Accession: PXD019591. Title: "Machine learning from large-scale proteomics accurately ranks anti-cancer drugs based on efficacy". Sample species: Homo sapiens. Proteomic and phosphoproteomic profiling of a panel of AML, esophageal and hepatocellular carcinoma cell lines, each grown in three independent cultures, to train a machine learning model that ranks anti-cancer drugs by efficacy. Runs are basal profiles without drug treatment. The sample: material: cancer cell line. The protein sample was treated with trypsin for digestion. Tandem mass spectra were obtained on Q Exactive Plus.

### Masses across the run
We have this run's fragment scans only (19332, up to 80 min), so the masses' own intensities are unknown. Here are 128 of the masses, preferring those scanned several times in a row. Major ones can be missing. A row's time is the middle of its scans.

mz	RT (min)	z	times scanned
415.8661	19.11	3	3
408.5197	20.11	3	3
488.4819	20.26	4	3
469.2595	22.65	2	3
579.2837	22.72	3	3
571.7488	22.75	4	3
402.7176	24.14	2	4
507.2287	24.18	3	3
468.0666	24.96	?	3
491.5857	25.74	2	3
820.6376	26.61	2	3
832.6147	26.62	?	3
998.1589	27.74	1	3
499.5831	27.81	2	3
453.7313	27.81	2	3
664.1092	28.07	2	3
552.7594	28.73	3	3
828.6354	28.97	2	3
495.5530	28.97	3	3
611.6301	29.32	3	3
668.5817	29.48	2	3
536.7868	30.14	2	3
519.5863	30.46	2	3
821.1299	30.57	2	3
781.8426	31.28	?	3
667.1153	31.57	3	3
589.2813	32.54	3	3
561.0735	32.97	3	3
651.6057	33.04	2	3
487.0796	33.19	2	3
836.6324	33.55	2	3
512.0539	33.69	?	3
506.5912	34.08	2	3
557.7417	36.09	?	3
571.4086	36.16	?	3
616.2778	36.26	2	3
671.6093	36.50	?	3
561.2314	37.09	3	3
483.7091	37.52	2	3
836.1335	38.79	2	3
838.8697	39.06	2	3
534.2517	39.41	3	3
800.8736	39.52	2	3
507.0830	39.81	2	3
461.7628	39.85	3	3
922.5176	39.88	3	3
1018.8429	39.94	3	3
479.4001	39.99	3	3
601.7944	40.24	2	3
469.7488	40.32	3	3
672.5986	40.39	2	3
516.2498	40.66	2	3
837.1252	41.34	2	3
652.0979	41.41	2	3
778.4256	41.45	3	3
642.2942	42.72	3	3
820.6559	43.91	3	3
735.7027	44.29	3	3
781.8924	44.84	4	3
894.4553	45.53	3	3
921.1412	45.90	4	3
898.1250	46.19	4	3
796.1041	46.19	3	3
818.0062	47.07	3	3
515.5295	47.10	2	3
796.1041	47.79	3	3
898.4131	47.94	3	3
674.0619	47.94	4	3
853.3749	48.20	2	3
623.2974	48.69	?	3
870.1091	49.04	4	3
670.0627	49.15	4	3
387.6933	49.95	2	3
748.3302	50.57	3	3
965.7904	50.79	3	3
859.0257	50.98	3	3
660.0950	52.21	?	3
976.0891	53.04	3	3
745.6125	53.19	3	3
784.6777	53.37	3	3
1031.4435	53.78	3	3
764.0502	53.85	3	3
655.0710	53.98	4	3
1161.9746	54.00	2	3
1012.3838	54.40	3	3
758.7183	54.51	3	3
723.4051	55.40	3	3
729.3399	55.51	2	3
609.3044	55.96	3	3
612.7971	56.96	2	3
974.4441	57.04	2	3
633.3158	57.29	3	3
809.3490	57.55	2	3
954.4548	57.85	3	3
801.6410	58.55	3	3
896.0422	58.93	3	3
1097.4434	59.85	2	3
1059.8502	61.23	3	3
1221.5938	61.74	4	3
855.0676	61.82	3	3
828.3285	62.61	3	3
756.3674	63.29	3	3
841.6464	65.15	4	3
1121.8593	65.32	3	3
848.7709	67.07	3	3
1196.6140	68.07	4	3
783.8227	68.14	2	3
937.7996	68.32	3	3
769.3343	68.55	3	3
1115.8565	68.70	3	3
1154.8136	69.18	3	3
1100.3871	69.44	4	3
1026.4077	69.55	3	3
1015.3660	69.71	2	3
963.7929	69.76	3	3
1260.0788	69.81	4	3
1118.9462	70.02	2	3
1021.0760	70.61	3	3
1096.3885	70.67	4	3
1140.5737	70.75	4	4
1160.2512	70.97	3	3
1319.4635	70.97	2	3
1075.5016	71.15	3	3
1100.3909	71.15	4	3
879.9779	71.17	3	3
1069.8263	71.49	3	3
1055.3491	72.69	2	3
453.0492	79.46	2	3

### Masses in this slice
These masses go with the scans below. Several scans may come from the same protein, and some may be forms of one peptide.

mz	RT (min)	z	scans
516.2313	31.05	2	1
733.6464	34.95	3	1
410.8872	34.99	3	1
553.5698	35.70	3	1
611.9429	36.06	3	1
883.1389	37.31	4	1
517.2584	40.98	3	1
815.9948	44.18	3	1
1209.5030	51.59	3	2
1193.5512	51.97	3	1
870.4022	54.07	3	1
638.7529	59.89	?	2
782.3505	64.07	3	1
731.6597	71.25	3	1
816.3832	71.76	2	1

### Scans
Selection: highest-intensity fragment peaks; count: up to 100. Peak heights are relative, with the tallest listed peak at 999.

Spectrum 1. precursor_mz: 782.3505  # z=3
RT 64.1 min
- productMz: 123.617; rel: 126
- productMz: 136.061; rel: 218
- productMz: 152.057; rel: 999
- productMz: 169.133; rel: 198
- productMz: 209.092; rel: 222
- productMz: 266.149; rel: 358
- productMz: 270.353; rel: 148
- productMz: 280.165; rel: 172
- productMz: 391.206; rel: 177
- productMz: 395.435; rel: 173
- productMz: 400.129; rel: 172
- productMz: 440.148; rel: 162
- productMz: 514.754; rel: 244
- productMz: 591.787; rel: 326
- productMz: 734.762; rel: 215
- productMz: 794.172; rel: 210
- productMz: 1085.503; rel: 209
Best hit: [-17.0265]-QPPVS[+79.9663]PLTLS[+79.9663]PGPEAHQGFSR 0.45; [-17.0265]-QPPVS[+79.9663]PLT[+79.9663]LSPGPEAHQGFSR 0.05; [-17.0265]-QPPVSPLT[+79.9663]LS[+79.9663]PGPEAHQGFSR 0.05
The doubt is over which residue is modified.
From: CREB-regulated transcription coactivator 3 (CRTC3, Q6UUV7), if the peptide is right
Marked peaks (top candidate):
514.754: y9^2
1085.503: y10
591.787: y11^2
209.092: b2
391.206: y3-H2O

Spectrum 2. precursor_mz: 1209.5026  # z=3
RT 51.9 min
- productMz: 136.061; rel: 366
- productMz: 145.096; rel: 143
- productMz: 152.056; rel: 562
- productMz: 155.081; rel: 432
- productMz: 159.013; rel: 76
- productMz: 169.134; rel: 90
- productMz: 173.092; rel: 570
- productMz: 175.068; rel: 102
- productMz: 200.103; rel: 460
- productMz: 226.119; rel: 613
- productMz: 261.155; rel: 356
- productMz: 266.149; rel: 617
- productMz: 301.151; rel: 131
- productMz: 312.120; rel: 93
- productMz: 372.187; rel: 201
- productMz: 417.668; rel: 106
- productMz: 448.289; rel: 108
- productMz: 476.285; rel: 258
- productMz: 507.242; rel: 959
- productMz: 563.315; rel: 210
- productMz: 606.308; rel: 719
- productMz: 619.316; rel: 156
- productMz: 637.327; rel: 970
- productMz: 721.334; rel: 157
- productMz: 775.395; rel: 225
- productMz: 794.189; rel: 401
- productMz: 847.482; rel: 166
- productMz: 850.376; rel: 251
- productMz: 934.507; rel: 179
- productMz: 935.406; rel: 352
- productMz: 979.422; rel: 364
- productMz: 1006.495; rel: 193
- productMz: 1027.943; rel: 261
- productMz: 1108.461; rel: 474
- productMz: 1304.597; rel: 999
Best hit: ATAQPPAPLSPDSGS[+79.9663]PS[+79.9663]PDSGSASPVEEEDVGSSEK 0.15; ATAQPPAPLSPDSGSPS[+79.9663]PDSGSAS[+79.9663]PVEEEDVGSSEK 0.15; ATAQPPAPLSPDSGS[+79.9663]PSPDSGSAS[+79.9663]PVEEEDVGSSEK 0.15
The doubt is over which residue is modified.
From: Tripartite motif-containing protein 16 (TRIM16, O95361), if the peptide is right
Marked peaks (top candidate):
507.242: y5
606.308: y6
721.334: y7
850.376: y8
979.422: y9
1108.461: y10
1304.597: y12
173.092: b2
372.187: b4
637.327: b7
934.507: b10
155.081: b2-H2O
226.119: b3-H2O
619.316: b7-H2O
145.096: a2
200.103: internal AQ
266.149: internal PPA
301.151: internal TAQ
476.285: internal PPAPL
563.315: internal PPAPLS

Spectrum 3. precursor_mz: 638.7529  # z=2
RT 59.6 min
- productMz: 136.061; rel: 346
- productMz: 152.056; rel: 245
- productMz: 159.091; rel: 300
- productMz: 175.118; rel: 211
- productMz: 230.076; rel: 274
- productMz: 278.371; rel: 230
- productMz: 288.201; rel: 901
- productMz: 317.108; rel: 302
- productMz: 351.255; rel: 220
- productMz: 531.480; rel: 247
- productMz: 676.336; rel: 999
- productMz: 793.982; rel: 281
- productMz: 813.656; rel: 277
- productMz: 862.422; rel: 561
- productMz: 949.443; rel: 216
Best hit: NDSWGS[+79.9663]FDLR 0.99
From: FMR1-interacting protein NUFIP2 (NUFIP2, Q7Z417)
Marked peaks:
175.118: y1
288.201: y2
230.076: b2
317.108: b3
676.336: y6-H3PO4
862.422: y7-H3PO4
949.443: y8-H3PO4
159.091: immonium W

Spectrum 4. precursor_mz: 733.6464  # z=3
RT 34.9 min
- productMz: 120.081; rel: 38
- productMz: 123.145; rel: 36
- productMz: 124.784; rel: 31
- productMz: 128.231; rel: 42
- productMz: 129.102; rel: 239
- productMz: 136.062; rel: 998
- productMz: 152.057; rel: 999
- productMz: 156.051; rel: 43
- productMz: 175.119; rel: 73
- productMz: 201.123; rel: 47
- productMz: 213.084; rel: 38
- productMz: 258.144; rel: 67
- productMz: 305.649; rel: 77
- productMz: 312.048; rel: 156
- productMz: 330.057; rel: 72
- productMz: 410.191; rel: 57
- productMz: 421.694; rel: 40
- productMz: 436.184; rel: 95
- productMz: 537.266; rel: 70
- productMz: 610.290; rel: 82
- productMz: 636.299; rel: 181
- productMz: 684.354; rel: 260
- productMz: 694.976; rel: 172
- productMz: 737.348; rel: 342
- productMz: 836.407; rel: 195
Best hit: no confident match

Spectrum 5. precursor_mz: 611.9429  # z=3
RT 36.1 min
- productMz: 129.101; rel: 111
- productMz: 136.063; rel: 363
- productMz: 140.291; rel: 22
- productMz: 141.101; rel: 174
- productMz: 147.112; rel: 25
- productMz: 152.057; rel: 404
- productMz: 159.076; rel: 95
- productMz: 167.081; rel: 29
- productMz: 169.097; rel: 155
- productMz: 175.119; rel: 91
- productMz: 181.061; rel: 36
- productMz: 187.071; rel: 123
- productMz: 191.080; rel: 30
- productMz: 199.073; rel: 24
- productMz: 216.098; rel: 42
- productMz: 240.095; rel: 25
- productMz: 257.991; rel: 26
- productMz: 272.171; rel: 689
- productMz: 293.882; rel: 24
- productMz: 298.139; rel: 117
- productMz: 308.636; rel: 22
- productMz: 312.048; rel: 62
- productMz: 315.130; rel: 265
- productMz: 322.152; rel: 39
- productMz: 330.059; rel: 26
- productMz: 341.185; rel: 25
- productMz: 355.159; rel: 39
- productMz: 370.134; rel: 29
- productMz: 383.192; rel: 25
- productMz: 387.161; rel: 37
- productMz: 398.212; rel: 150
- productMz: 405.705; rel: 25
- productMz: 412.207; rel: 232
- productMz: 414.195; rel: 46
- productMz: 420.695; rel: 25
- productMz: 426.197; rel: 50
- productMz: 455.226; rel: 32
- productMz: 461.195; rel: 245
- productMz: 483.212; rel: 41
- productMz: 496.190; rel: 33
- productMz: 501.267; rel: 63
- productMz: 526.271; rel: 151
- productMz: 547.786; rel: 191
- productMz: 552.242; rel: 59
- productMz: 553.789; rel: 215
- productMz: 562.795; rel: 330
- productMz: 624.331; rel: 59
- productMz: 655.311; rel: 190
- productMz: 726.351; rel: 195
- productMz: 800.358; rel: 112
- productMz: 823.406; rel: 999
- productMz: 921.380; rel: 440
Best hit: GEQVSQNGLPAEQGS[+79.9663]PR 0.99
From: Spectrin beta chain, non-erythrocytic 1 (SPTBN1, Q01082)
Marked peaks:
175.119: y1
272.171: y2
496.190: y4
921.380: y8
461.195: y8^2
187.071: b2
315.130: b3
414.195: b4
800.358: b8
398.212: y4-H3PO4
526.271: y5-H3PO4
655.311: y6-H3PO4
726.351: y7-H3PO4
823.406: y8-H3PO4
412.207: y8-H3PO4^2
159.076: a2
141.101: internal PA-CO
169.097: internal PA
216.098: internal SQ
298.139: internal PAE
387.161: internal SQNG
426.197: internal PAEQ

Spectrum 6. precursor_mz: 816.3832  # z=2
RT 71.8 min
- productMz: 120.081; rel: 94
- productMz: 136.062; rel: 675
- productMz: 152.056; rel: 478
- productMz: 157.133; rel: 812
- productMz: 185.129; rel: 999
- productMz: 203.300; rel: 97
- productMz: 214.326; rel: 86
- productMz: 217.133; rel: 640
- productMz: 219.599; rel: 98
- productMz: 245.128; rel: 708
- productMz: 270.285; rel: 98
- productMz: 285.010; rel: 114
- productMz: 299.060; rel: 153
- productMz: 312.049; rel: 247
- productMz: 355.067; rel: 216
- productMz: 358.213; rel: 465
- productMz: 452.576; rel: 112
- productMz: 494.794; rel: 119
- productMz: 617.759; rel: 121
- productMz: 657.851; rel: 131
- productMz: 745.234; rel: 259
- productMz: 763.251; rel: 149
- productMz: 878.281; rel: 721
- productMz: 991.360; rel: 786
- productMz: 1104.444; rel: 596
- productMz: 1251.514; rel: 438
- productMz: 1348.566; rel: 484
Best hit: ALVPFLLDEDY[+79.9663]EK 0.99
From: Signal-transducing adaptor protein 2 (STAP2, Q9UGK3)
Marked peaks:
763.251: y5
878.281: y6
991.360: y7
1104.444: y8
1251.514: y9
1348.566: y10
185.129: b2
745.234: y5-H2O
157.133: a2
217.133: internal PF-CO
245.128: internal PF
358.213: internal PFL
120.081: immonium F

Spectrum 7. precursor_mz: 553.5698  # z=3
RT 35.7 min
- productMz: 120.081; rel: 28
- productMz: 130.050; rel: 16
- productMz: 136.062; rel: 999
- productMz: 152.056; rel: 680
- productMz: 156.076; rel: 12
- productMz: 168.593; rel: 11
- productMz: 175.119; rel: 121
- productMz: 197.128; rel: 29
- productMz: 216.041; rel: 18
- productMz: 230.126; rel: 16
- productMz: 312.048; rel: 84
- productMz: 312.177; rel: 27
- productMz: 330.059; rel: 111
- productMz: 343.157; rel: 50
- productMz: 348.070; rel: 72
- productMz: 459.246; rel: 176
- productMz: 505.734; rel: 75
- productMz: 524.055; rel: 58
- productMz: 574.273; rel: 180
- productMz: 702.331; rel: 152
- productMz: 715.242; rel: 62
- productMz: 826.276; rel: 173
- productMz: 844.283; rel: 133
Best hit: ERDY[+79.9663]AEIQDFHR 0.99
From: Partitioning defective 3 homolog (PARD3, Q8TEW0)
Marked peaks:
175.119: y1
312.177: y2
459.246: y3
230.126: y3^2
574.273: y4
702.331: y5
715.242: b5
844.283: b6
343.157: y5-NH3^2
826.276: b6-H2O
120.081: immonium F
216.041: immonium Y(ph)

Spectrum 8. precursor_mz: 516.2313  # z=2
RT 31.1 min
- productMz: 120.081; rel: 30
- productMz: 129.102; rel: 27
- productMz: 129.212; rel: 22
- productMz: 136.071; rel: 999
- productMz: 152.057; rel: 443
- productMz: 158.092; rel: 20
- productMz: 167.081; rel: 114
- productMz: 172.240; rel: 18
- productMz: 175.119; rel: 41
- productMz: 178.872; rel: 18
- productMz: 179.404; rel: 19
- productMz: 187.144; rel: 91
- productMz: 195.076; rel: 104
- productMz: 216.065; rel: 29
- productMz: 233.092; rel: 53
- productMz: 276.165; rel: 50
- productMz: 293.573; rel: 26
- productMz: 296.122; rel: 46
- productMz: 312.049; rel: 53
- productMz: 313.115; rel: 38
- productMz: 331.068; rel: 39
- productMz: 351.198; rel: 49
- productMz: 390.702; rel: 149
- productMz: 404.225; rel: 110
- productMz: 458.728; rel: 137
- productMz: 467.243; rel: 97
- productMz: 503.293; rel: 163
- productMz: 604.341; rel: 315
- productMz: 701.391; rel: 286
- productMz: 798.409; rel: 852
Best hit: YS[+79.9663]PTVQTR 0.99
From: Periplakin (PPL, O60437)
Marked peaks:
175.119: y1
276.165: y2
404.225: y3
503.293: y4
604.341: y5
701.391: y6
351.198: y6^2
331.068: b2
158.092: y1-NH3
233.092: b2-H3PO4
467.243: prec-H3PO4^2

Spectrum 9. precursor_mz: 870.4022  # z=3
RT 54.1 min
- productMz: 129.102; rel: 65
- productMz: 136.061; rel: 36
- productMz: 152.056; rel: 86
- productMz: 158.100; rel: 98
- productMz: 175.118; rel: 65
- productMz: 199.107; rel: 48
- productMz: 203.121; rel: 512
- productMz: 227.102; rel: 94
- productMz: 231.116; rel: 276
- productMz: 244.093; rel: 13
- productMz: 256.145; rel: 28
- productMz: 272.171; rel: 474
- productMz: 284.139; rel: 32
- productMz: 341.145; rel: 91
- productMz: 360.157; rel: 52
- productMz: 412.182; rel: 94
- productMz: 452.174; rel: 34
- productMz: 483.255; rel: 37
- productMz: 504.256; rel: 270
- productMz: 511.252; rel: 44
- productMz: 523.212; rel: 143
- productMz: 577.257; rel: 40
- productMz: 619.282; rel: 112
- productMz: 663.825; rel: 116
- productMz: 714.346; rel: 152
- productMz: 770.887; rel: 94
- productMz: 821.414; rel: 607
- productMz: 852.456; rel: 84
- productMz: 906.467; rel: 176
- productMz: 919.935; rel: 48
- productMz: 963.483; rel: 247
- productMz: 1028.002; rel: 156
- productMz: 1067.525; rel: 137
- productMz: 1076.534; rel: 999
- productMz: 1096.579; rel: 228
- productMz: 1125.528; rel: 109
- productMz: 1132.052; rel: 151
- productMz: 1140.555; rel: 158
Best hit: MVEPENAVTITPLRPEDDYS[+79.9663]PR 0.99
From: Protein scribble homolog (SCRIB, Q14160)
Marked peaks:
175.118: y1
272.171: y2
919.935: y15^2
1125.528: y19^2
231.116: b2
360.157: b3
504.256: y4-H3PO4
619.282: y5-H3PO4
663.825: y11-H3PO4^2
714.346: y12-H3PO4^2
770.887: y13-H3PO4^2
821.414: y14-H3PO4^2
906.467: y16-H3PO4^2
963.483: y17-H3PO4^2
1028.002: y18-H3PO4^2
1076.534: y19-H3PO4^2
203.121: a2
199.107: internal TP
227.102: internal EP
244.093: internal EN
341.145: internal PEN
412.182: internal PENA
511.252: internal PENAV

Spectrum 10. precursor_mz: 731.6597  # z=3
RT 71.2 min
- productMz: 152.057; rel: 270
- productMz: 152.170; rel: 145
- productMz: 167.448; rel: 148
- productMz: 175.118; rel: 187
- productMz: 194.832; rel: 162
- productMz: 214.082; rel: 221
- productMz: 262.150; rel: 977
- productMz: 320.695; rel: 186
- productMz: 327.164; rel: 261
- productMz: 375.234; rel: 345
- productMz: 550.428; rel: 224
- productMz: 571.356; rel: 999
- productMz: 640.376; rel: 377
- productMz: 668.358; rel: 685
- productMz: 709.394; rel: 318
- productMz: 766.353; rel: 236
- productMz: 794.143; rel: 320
Best hit: SGS[+79.9663]IVELIAGGGSSC[+57.0215]S[+79.9663]PVLSR 0.45; S[+79.9663]GSIVELIAGGGSSC[+57.0215]S[+79.9663]PVLSR 0.30; SGSIVELIAGGGS[+79.9663]SC[+57.0215]S[+79.9663]PVLSR 0.10; SGSIVELIAGGGSS[+79.9663]C[+57.0215]S[+79.9663]PVLSR 0.05
The doubt is over which residue is modified.
From: Huntingtin (HTT, P42858)
Marked peaks (top candidate):
175.118: y1
262.150: y2
375.234: y3
571.356: y5
640.376: y6-H3PO4
320.695: y6-H3PO4^2
214.082: b3-H3PO4
327.164: b4-H3PO4
668.358: b7-H3PO4

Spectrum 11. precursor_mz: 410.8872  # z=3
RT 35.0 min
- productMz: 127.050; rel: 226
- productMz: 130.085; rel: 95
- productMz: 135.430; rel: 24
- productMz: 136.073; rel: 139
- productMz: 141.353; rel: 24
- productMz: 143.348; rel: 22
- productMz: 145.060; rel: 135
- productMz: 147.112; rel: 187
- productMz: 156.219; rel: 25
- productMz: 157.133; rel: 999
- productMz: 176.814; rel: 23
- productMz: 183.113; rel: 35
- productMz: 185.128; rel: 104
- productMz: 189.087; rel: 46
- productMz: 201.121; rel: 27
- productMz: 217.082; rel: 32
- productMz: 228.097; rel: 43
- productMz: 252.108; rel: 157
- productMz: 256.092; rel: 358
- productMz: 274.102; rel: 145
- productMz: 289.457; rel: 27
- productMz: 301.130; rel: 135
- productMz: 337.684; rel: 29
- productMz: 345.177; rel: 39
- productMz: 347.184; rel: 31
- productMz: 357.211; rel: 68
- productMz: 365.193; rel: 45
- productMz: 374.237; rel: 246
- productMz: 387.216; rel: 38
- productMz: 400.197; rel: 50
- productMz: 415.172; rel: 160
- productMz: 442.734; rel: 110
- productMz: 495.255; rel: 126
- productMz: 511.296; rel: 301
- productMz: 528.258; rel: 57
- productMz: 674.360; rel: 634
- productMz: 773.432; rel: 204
Best hit: GVSVDVHQVYK 0.90
From: PRELI domain-containing protein 2 (PRELID2, Q8N945)
Marked peaks:
147.112: y1
674.360: y5
337.684: y5^2
773.432: y6
387.216: y6^2
130.085: y1-NH3
365.193: internal VHQ
528.258: internal HQVY
136.073: immonium Y

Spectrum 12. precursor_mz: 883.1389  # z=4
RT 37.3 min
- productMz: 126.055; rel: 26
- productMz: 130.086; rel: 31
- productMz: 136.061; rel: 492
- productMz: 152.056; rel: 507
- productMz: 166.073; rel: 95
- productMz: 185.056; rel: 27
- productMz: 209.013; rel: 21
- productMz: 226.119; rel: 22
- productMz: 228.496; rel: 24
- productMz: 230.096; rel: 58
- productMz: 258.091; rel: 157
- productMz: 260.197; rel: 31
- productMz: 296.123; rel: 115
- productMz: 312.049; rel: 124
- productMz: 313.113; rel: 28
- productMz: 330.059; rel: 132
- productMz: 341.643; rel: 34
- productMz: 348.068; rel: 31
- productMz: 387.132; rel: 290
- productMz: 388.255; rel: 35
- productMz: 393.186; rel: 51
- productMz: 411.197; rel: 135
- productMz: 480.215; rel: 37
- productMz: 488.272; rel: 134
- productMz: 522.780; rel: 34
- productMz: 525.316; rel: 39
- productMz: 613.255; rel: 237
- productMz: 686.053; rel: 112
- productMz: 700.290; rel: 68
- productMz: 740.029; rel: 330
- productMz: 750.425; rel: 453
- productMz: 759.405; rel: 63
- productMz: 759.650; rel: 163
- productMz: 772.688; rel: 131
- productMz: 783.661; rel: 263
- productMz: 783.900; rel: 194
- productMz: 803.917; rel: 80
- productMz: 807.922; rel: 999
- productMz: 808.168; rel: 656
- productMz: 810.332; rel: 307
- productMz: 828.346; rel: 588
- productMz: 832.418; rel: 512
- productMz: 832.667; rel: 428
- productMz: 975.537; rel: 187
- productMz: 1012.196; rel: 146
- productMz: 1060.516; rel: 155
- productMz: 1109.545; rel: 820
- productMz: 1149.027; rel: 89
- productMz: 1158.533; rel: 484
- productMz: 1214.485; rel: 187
Best hit: HSSVSDSQPC[+57.0215]EPPSVGTEYSQGAS[+79.9663]PQPQHQLK 0.80
From: Homeobox protein cut-like 1 (CUX1, P39880), if the peptide is right
Marked peaks:
260.197: y2
388.255: y3
525.316: y4
750.425: y6
975.537: y8
488.272: y8^2
1158.533: y21^2
772.688: y21^3
411.197: b4
613.255: b6
700.290: b7
828.346: b8
1214.485: b11
130.086: y1-NH3
522.780: y9-H3PO4^2
1109.545: y21-H3PO4^2
393.186: b4-H2O
480.215: b5-H2O
341.643: b7-H2O^2
810.332: b8-H2O
387.132: internal PC[+57.0215]E

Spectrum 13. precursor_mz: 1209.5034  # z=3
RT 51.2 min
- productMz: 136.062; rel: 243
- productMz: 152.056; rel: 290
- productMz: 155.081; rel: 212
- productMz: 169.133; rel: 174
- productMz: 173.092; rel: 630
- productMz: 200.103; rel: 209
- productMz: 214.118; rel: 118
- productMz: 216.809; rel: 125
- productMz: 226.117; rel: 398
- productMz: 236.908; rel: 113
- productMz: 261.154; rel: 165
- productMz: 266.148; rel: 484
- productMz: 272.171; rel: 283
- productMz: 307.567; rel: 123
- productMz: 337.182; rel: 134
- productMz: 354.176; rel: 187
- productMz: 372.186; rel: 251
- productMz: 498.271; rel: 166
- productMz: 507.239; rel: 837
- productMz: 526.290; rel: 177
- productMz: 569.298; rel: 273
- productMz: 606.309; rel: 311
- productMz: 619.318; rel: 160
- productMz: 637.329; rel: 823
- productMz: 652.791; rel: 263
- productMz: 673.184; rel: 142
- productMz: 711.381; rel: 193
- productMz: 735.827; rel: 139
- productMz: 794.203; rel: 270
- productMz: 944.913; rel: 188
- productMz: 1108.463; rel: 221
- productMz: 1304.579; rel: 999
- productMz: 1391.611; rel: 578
Best hit: ATAQPPAPLS[+79.9663]PDSGSPS[+79.9663]PDSGSASPVEEEDVGSSEK 0.15; ATAQPPAPLS[+79.9663]PDSGS[+79.9663]PSPDSGSASPVEEEDVGSSEK 0.15; ATAQPPAPLSPDSGS[+79.9663]PS[+79.9663]PDSGSASPVEEEDVGSSEK 0.10
The doubt is over which residue is modified.
From: Tripartite motif-containing protein 16 (TRIM16, O95361), if the peptide is right
Marked peaks (top candidate):
507.239: y5
606.309: y6
1108.463: y10
1304.579: y12
652.791: y12^2
1391.611: y13
173.092: b2
372.186: b4
637.329: b7
155.081: b2-H2O
226.117: b3-H2O
354.176: b4-H2O
619.318: b7-H2O
200.103: internal AQ
266.148: internal PPA

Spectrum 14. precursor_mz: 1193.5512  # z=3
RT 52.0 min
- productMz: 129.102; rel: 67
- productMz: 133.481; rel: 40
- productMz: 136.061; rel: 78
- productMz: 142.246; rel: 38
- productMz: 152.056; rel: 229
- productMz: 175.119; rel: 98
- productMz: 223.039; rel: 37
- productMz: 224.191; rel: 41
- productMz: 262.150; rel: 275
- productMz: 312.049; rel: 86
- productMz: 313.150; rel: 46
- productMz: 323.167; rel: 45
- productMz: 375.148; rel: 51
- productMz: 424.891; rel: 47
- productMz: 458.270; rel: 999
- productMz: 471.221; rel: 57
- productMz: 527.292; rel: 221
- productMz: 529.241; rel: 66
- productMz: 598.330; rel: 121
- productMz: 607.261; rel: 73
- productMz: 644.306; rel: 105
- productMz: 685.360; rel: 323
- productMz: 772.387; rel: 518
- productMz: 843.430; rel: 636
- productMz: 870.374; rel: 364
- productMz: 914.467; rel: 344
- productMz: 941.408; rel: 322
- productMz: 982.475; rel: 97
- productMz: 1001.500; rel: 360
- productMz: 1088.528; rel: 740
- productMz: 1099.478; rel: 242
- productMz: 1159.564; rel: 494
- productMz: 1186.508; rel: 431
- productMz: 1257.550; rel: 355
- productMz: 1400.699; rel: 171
Best hit: INKTS[+79.9663]PVTASDPAGPSYAAATLQASSAASSAS[+79.9663]PVSR 0.45; INKTSPVTAS[+79.9663]DPAGPSYAAATLQASSAASSAS[+79.9663]PVSR 0.20; INKT[+79.9663]SPVTASDPAGPSYAAATLQASSAASSAS[+79.9663]PVSR 0.05; INKTSPVT[+79.9663]ASDPAGPSYAAATLQASSAASSAS[+79.9663]PVSR 0.05
The doubt is over which residue is modified.
From: DNA repair protein XRCC1 (XRCC1, P18887), if the peptide is right
Marked peaks (top candidate):
175.119: y1
262.150: y2
458.270: y4
870.374: y8
941.408: y9
1099.478: y11
1186.508: y12
1257.550: y13
527.292: y5-H3PO4
607.261: y5-H2O
598.330: y6-H3PO4
685.360: y7-H3PO4
772.387: y8-H3PO4
843.430: y9-H3PO4
914.467: y10-H3PO4
1001.500: y11-H3PO4
1088.528: y12-H3PO4
1159.564: y13-H3PO4
1400.699: y15-H3PO4
313.150: internal AGPS
375.148: internal TASD

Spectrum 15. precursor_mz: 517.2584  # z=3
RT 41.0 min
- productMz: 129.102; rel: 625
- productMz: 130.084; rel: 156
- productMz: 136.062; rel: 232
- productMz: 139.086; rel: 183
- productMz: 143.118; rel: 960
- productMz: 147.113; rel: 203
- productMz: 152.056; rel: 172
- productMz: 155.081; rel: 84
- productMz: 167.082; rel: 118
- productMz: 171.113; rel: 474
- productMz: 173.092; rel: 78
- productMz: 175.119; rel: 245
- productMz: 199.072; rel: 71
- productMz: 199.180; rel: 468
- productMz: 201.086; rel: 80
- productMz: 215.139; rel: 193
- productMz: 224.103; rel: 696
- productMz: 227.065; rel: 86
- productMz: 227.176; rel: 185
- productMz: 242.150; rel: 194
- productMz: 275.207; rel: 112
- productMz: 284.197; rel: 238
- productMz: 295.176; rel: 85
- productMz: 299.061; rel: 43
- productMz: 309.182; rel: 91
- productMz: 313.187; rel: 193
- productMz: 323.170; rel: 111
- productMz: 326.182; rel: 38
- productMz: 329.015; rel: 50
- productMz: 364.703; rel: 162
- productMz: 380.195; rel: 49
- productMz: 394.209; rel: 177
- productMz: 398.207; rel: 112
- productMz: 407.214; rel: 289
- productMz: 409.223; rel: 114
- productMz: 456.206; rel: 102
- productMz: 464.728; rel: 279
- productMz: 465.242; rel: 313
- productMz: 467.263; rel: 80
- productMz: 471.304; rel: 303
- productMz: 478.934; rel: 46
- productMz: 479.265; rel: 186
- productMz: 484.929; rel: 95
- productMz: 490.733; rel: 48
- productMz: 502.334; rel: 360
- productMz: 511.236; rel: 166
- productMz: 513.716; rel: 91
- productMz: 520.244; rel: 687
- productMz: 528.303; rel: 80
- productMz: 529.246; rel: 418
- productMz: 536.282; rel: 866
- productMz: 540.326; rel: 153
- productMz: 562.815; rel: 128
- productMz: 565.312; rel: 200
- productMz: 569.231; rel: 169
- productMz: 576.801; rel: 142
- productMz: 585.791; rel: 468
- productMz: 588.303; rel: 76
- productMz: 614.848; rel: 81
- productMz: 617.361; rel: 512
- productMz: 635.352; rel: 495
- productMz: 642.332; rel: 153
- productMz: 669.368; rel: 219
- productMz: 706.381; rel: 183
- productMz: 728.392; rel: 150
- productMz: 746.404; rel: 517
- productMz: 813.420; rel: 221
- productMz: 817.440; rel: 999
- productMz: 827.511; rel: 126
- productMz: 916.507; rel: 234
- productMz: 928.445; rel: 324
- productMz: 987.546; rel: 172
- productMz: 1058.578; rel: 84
Best hit: S[+79.9663]PGVAAAVAEDGGLKK 0.99
From: DCN1-like protein 5 (DCUN1D5, Q9BTE7)
Marked peaks:
147.113: y1
275.207: y2
502.334: y5
617.361: y6
309.182: y6^2
746.404: y7
817.440: y8
409.223: y8^2
916.507: y9
987.546: y10
1058.578: y11
565.312: y12^2
614.848: y13^2
129.102: y1-H2O
130.084: y1-NH3
728.392: y7-H2O
364.703: y7-H2O^2
167.082: b2-H3PO4
224.103: b3-H3PO4
323.170: b4-H3PO4
394.209: b5-H3PO4
465.242: b6-H3PO4
536.282: b7-H3PO4
635.352: b8-H3PO4
706.381: b9-H3PO4
143.118: internal VA-CO
155.081: internal PG
171.113: internal VA
173.092: internal AE-CO
201.086: internal AE
242.150: internal VAA
313.187: internal VAAA
467.263: internal PGVAAA

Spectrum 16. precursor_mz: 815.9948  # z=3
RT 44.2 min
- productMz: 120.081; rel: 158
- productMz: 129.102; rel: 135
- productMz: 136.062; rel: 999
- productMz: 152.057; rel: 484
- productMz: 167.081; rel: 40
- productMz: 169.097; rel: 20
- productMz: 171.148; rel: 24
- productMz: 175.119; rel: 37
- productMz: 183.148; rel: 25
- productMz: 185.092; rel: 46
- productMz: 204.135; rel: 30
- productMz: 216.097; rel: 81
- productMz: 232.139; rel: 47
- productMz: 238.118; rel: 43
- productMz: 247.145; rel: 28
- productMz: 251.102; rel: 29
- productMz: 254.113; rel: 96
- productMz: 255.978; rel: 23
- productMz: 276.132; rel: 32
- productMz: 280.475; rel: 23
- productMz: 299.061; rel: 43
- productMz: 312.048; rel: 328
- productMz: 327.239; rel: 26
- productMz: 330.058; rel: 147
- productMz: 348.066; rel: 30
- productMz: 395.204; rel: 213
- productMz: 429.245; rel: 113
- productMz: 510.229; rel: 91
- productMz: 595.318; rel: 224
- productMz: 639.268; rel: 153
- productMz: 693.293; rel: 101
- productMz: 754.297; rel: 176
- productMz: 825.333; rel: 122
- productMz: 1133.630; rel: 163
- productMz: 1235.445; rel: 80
Best hit: KVVDYSQFQES[+79.9663]DDADEDYGR 0.55; KVVDYS[+79.9663]QFQESDDADEDYGR 0.20; KVVDY[+79.9663]SQFQESDDADEDYGR 0.15
The doubt is over which residue is modified.
From: Nuclear ubiquitous casein and cyclin-dependent kinase substrate 1 (NUCKS1, Q9H1E3)
Marked peaks (top candidate):
175.119: y1
232.139: y2
395.204: y3
510.229: y4
639.268: y5
754.297: y6
825.333: y7
327.239: b3
120.081: immonium F

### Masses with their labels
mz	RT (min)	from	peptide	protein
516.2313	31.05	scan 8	YS[+79.9663]PTVQTR	PPL
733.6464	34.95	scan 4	unknown	-
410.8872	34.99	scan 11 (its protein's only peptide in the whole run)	GVSVDVHQVYK	PRELID2 (rests on one peptide)
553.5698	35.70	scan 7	ERDY[+79.9663]AEIQDFHR	PARD3
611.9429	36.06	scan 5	GEQVSQNGLPAEQGS[+79.9663]PR	SPTBN1
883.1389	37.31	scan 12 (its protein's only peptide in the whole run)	HSSVSDSQPC[+57.0215]EPPSVGTEYSQGAS[+79.9663]PQPQHQLK (uncertain)	CUX1, if the peptide is right (rests on one peptide)
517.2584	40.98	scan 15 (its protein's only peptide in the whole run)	S[+79.9663]PGVAAAVAEDGGLKK	DCUN1D5 (rests on one peptide)
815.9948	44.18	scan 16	KVVDYSQFQES[+79.9663]DDADEDYGR (site uncertain)	NUCKS1
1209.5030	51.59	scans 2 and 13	ATAQPPAPLSPDSGS[+79.9663]PS[+79.9663]PDSGSASPVEEEDVGSSEK (only a guess)	TRIM16, if the peptide is right
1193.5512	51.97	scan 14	INKTS[+79.9663]PVTASDPAGPSYAAATLQASSAASSAS[+79.9663]PVSR (only a guess)	XRCC1, if the peptide is right
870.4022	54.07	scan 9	MVEPENAVTITPLRPEDDYS[+79.9663]PR	SCRIB
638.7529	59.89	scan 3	NDSWGS[+79.9663]FDLR	NUFIP2
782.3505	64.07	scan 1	[-17.0265]-QPPVS[+79.9663]PLTLS[+79.9663]PGPEAHQGFSR (only a guess)	CRTC3, if the peptide is right
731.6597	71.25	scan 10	SGS[+79.9663]IVELIAGGGSSC[+57.0215]S[+79.9663]PVLSR (site uncertain)	HTT
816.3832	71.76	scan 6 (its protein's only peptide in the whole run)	ALVPFLLDEDY[+79.9663]EK	STAP2 (rests on one peptide)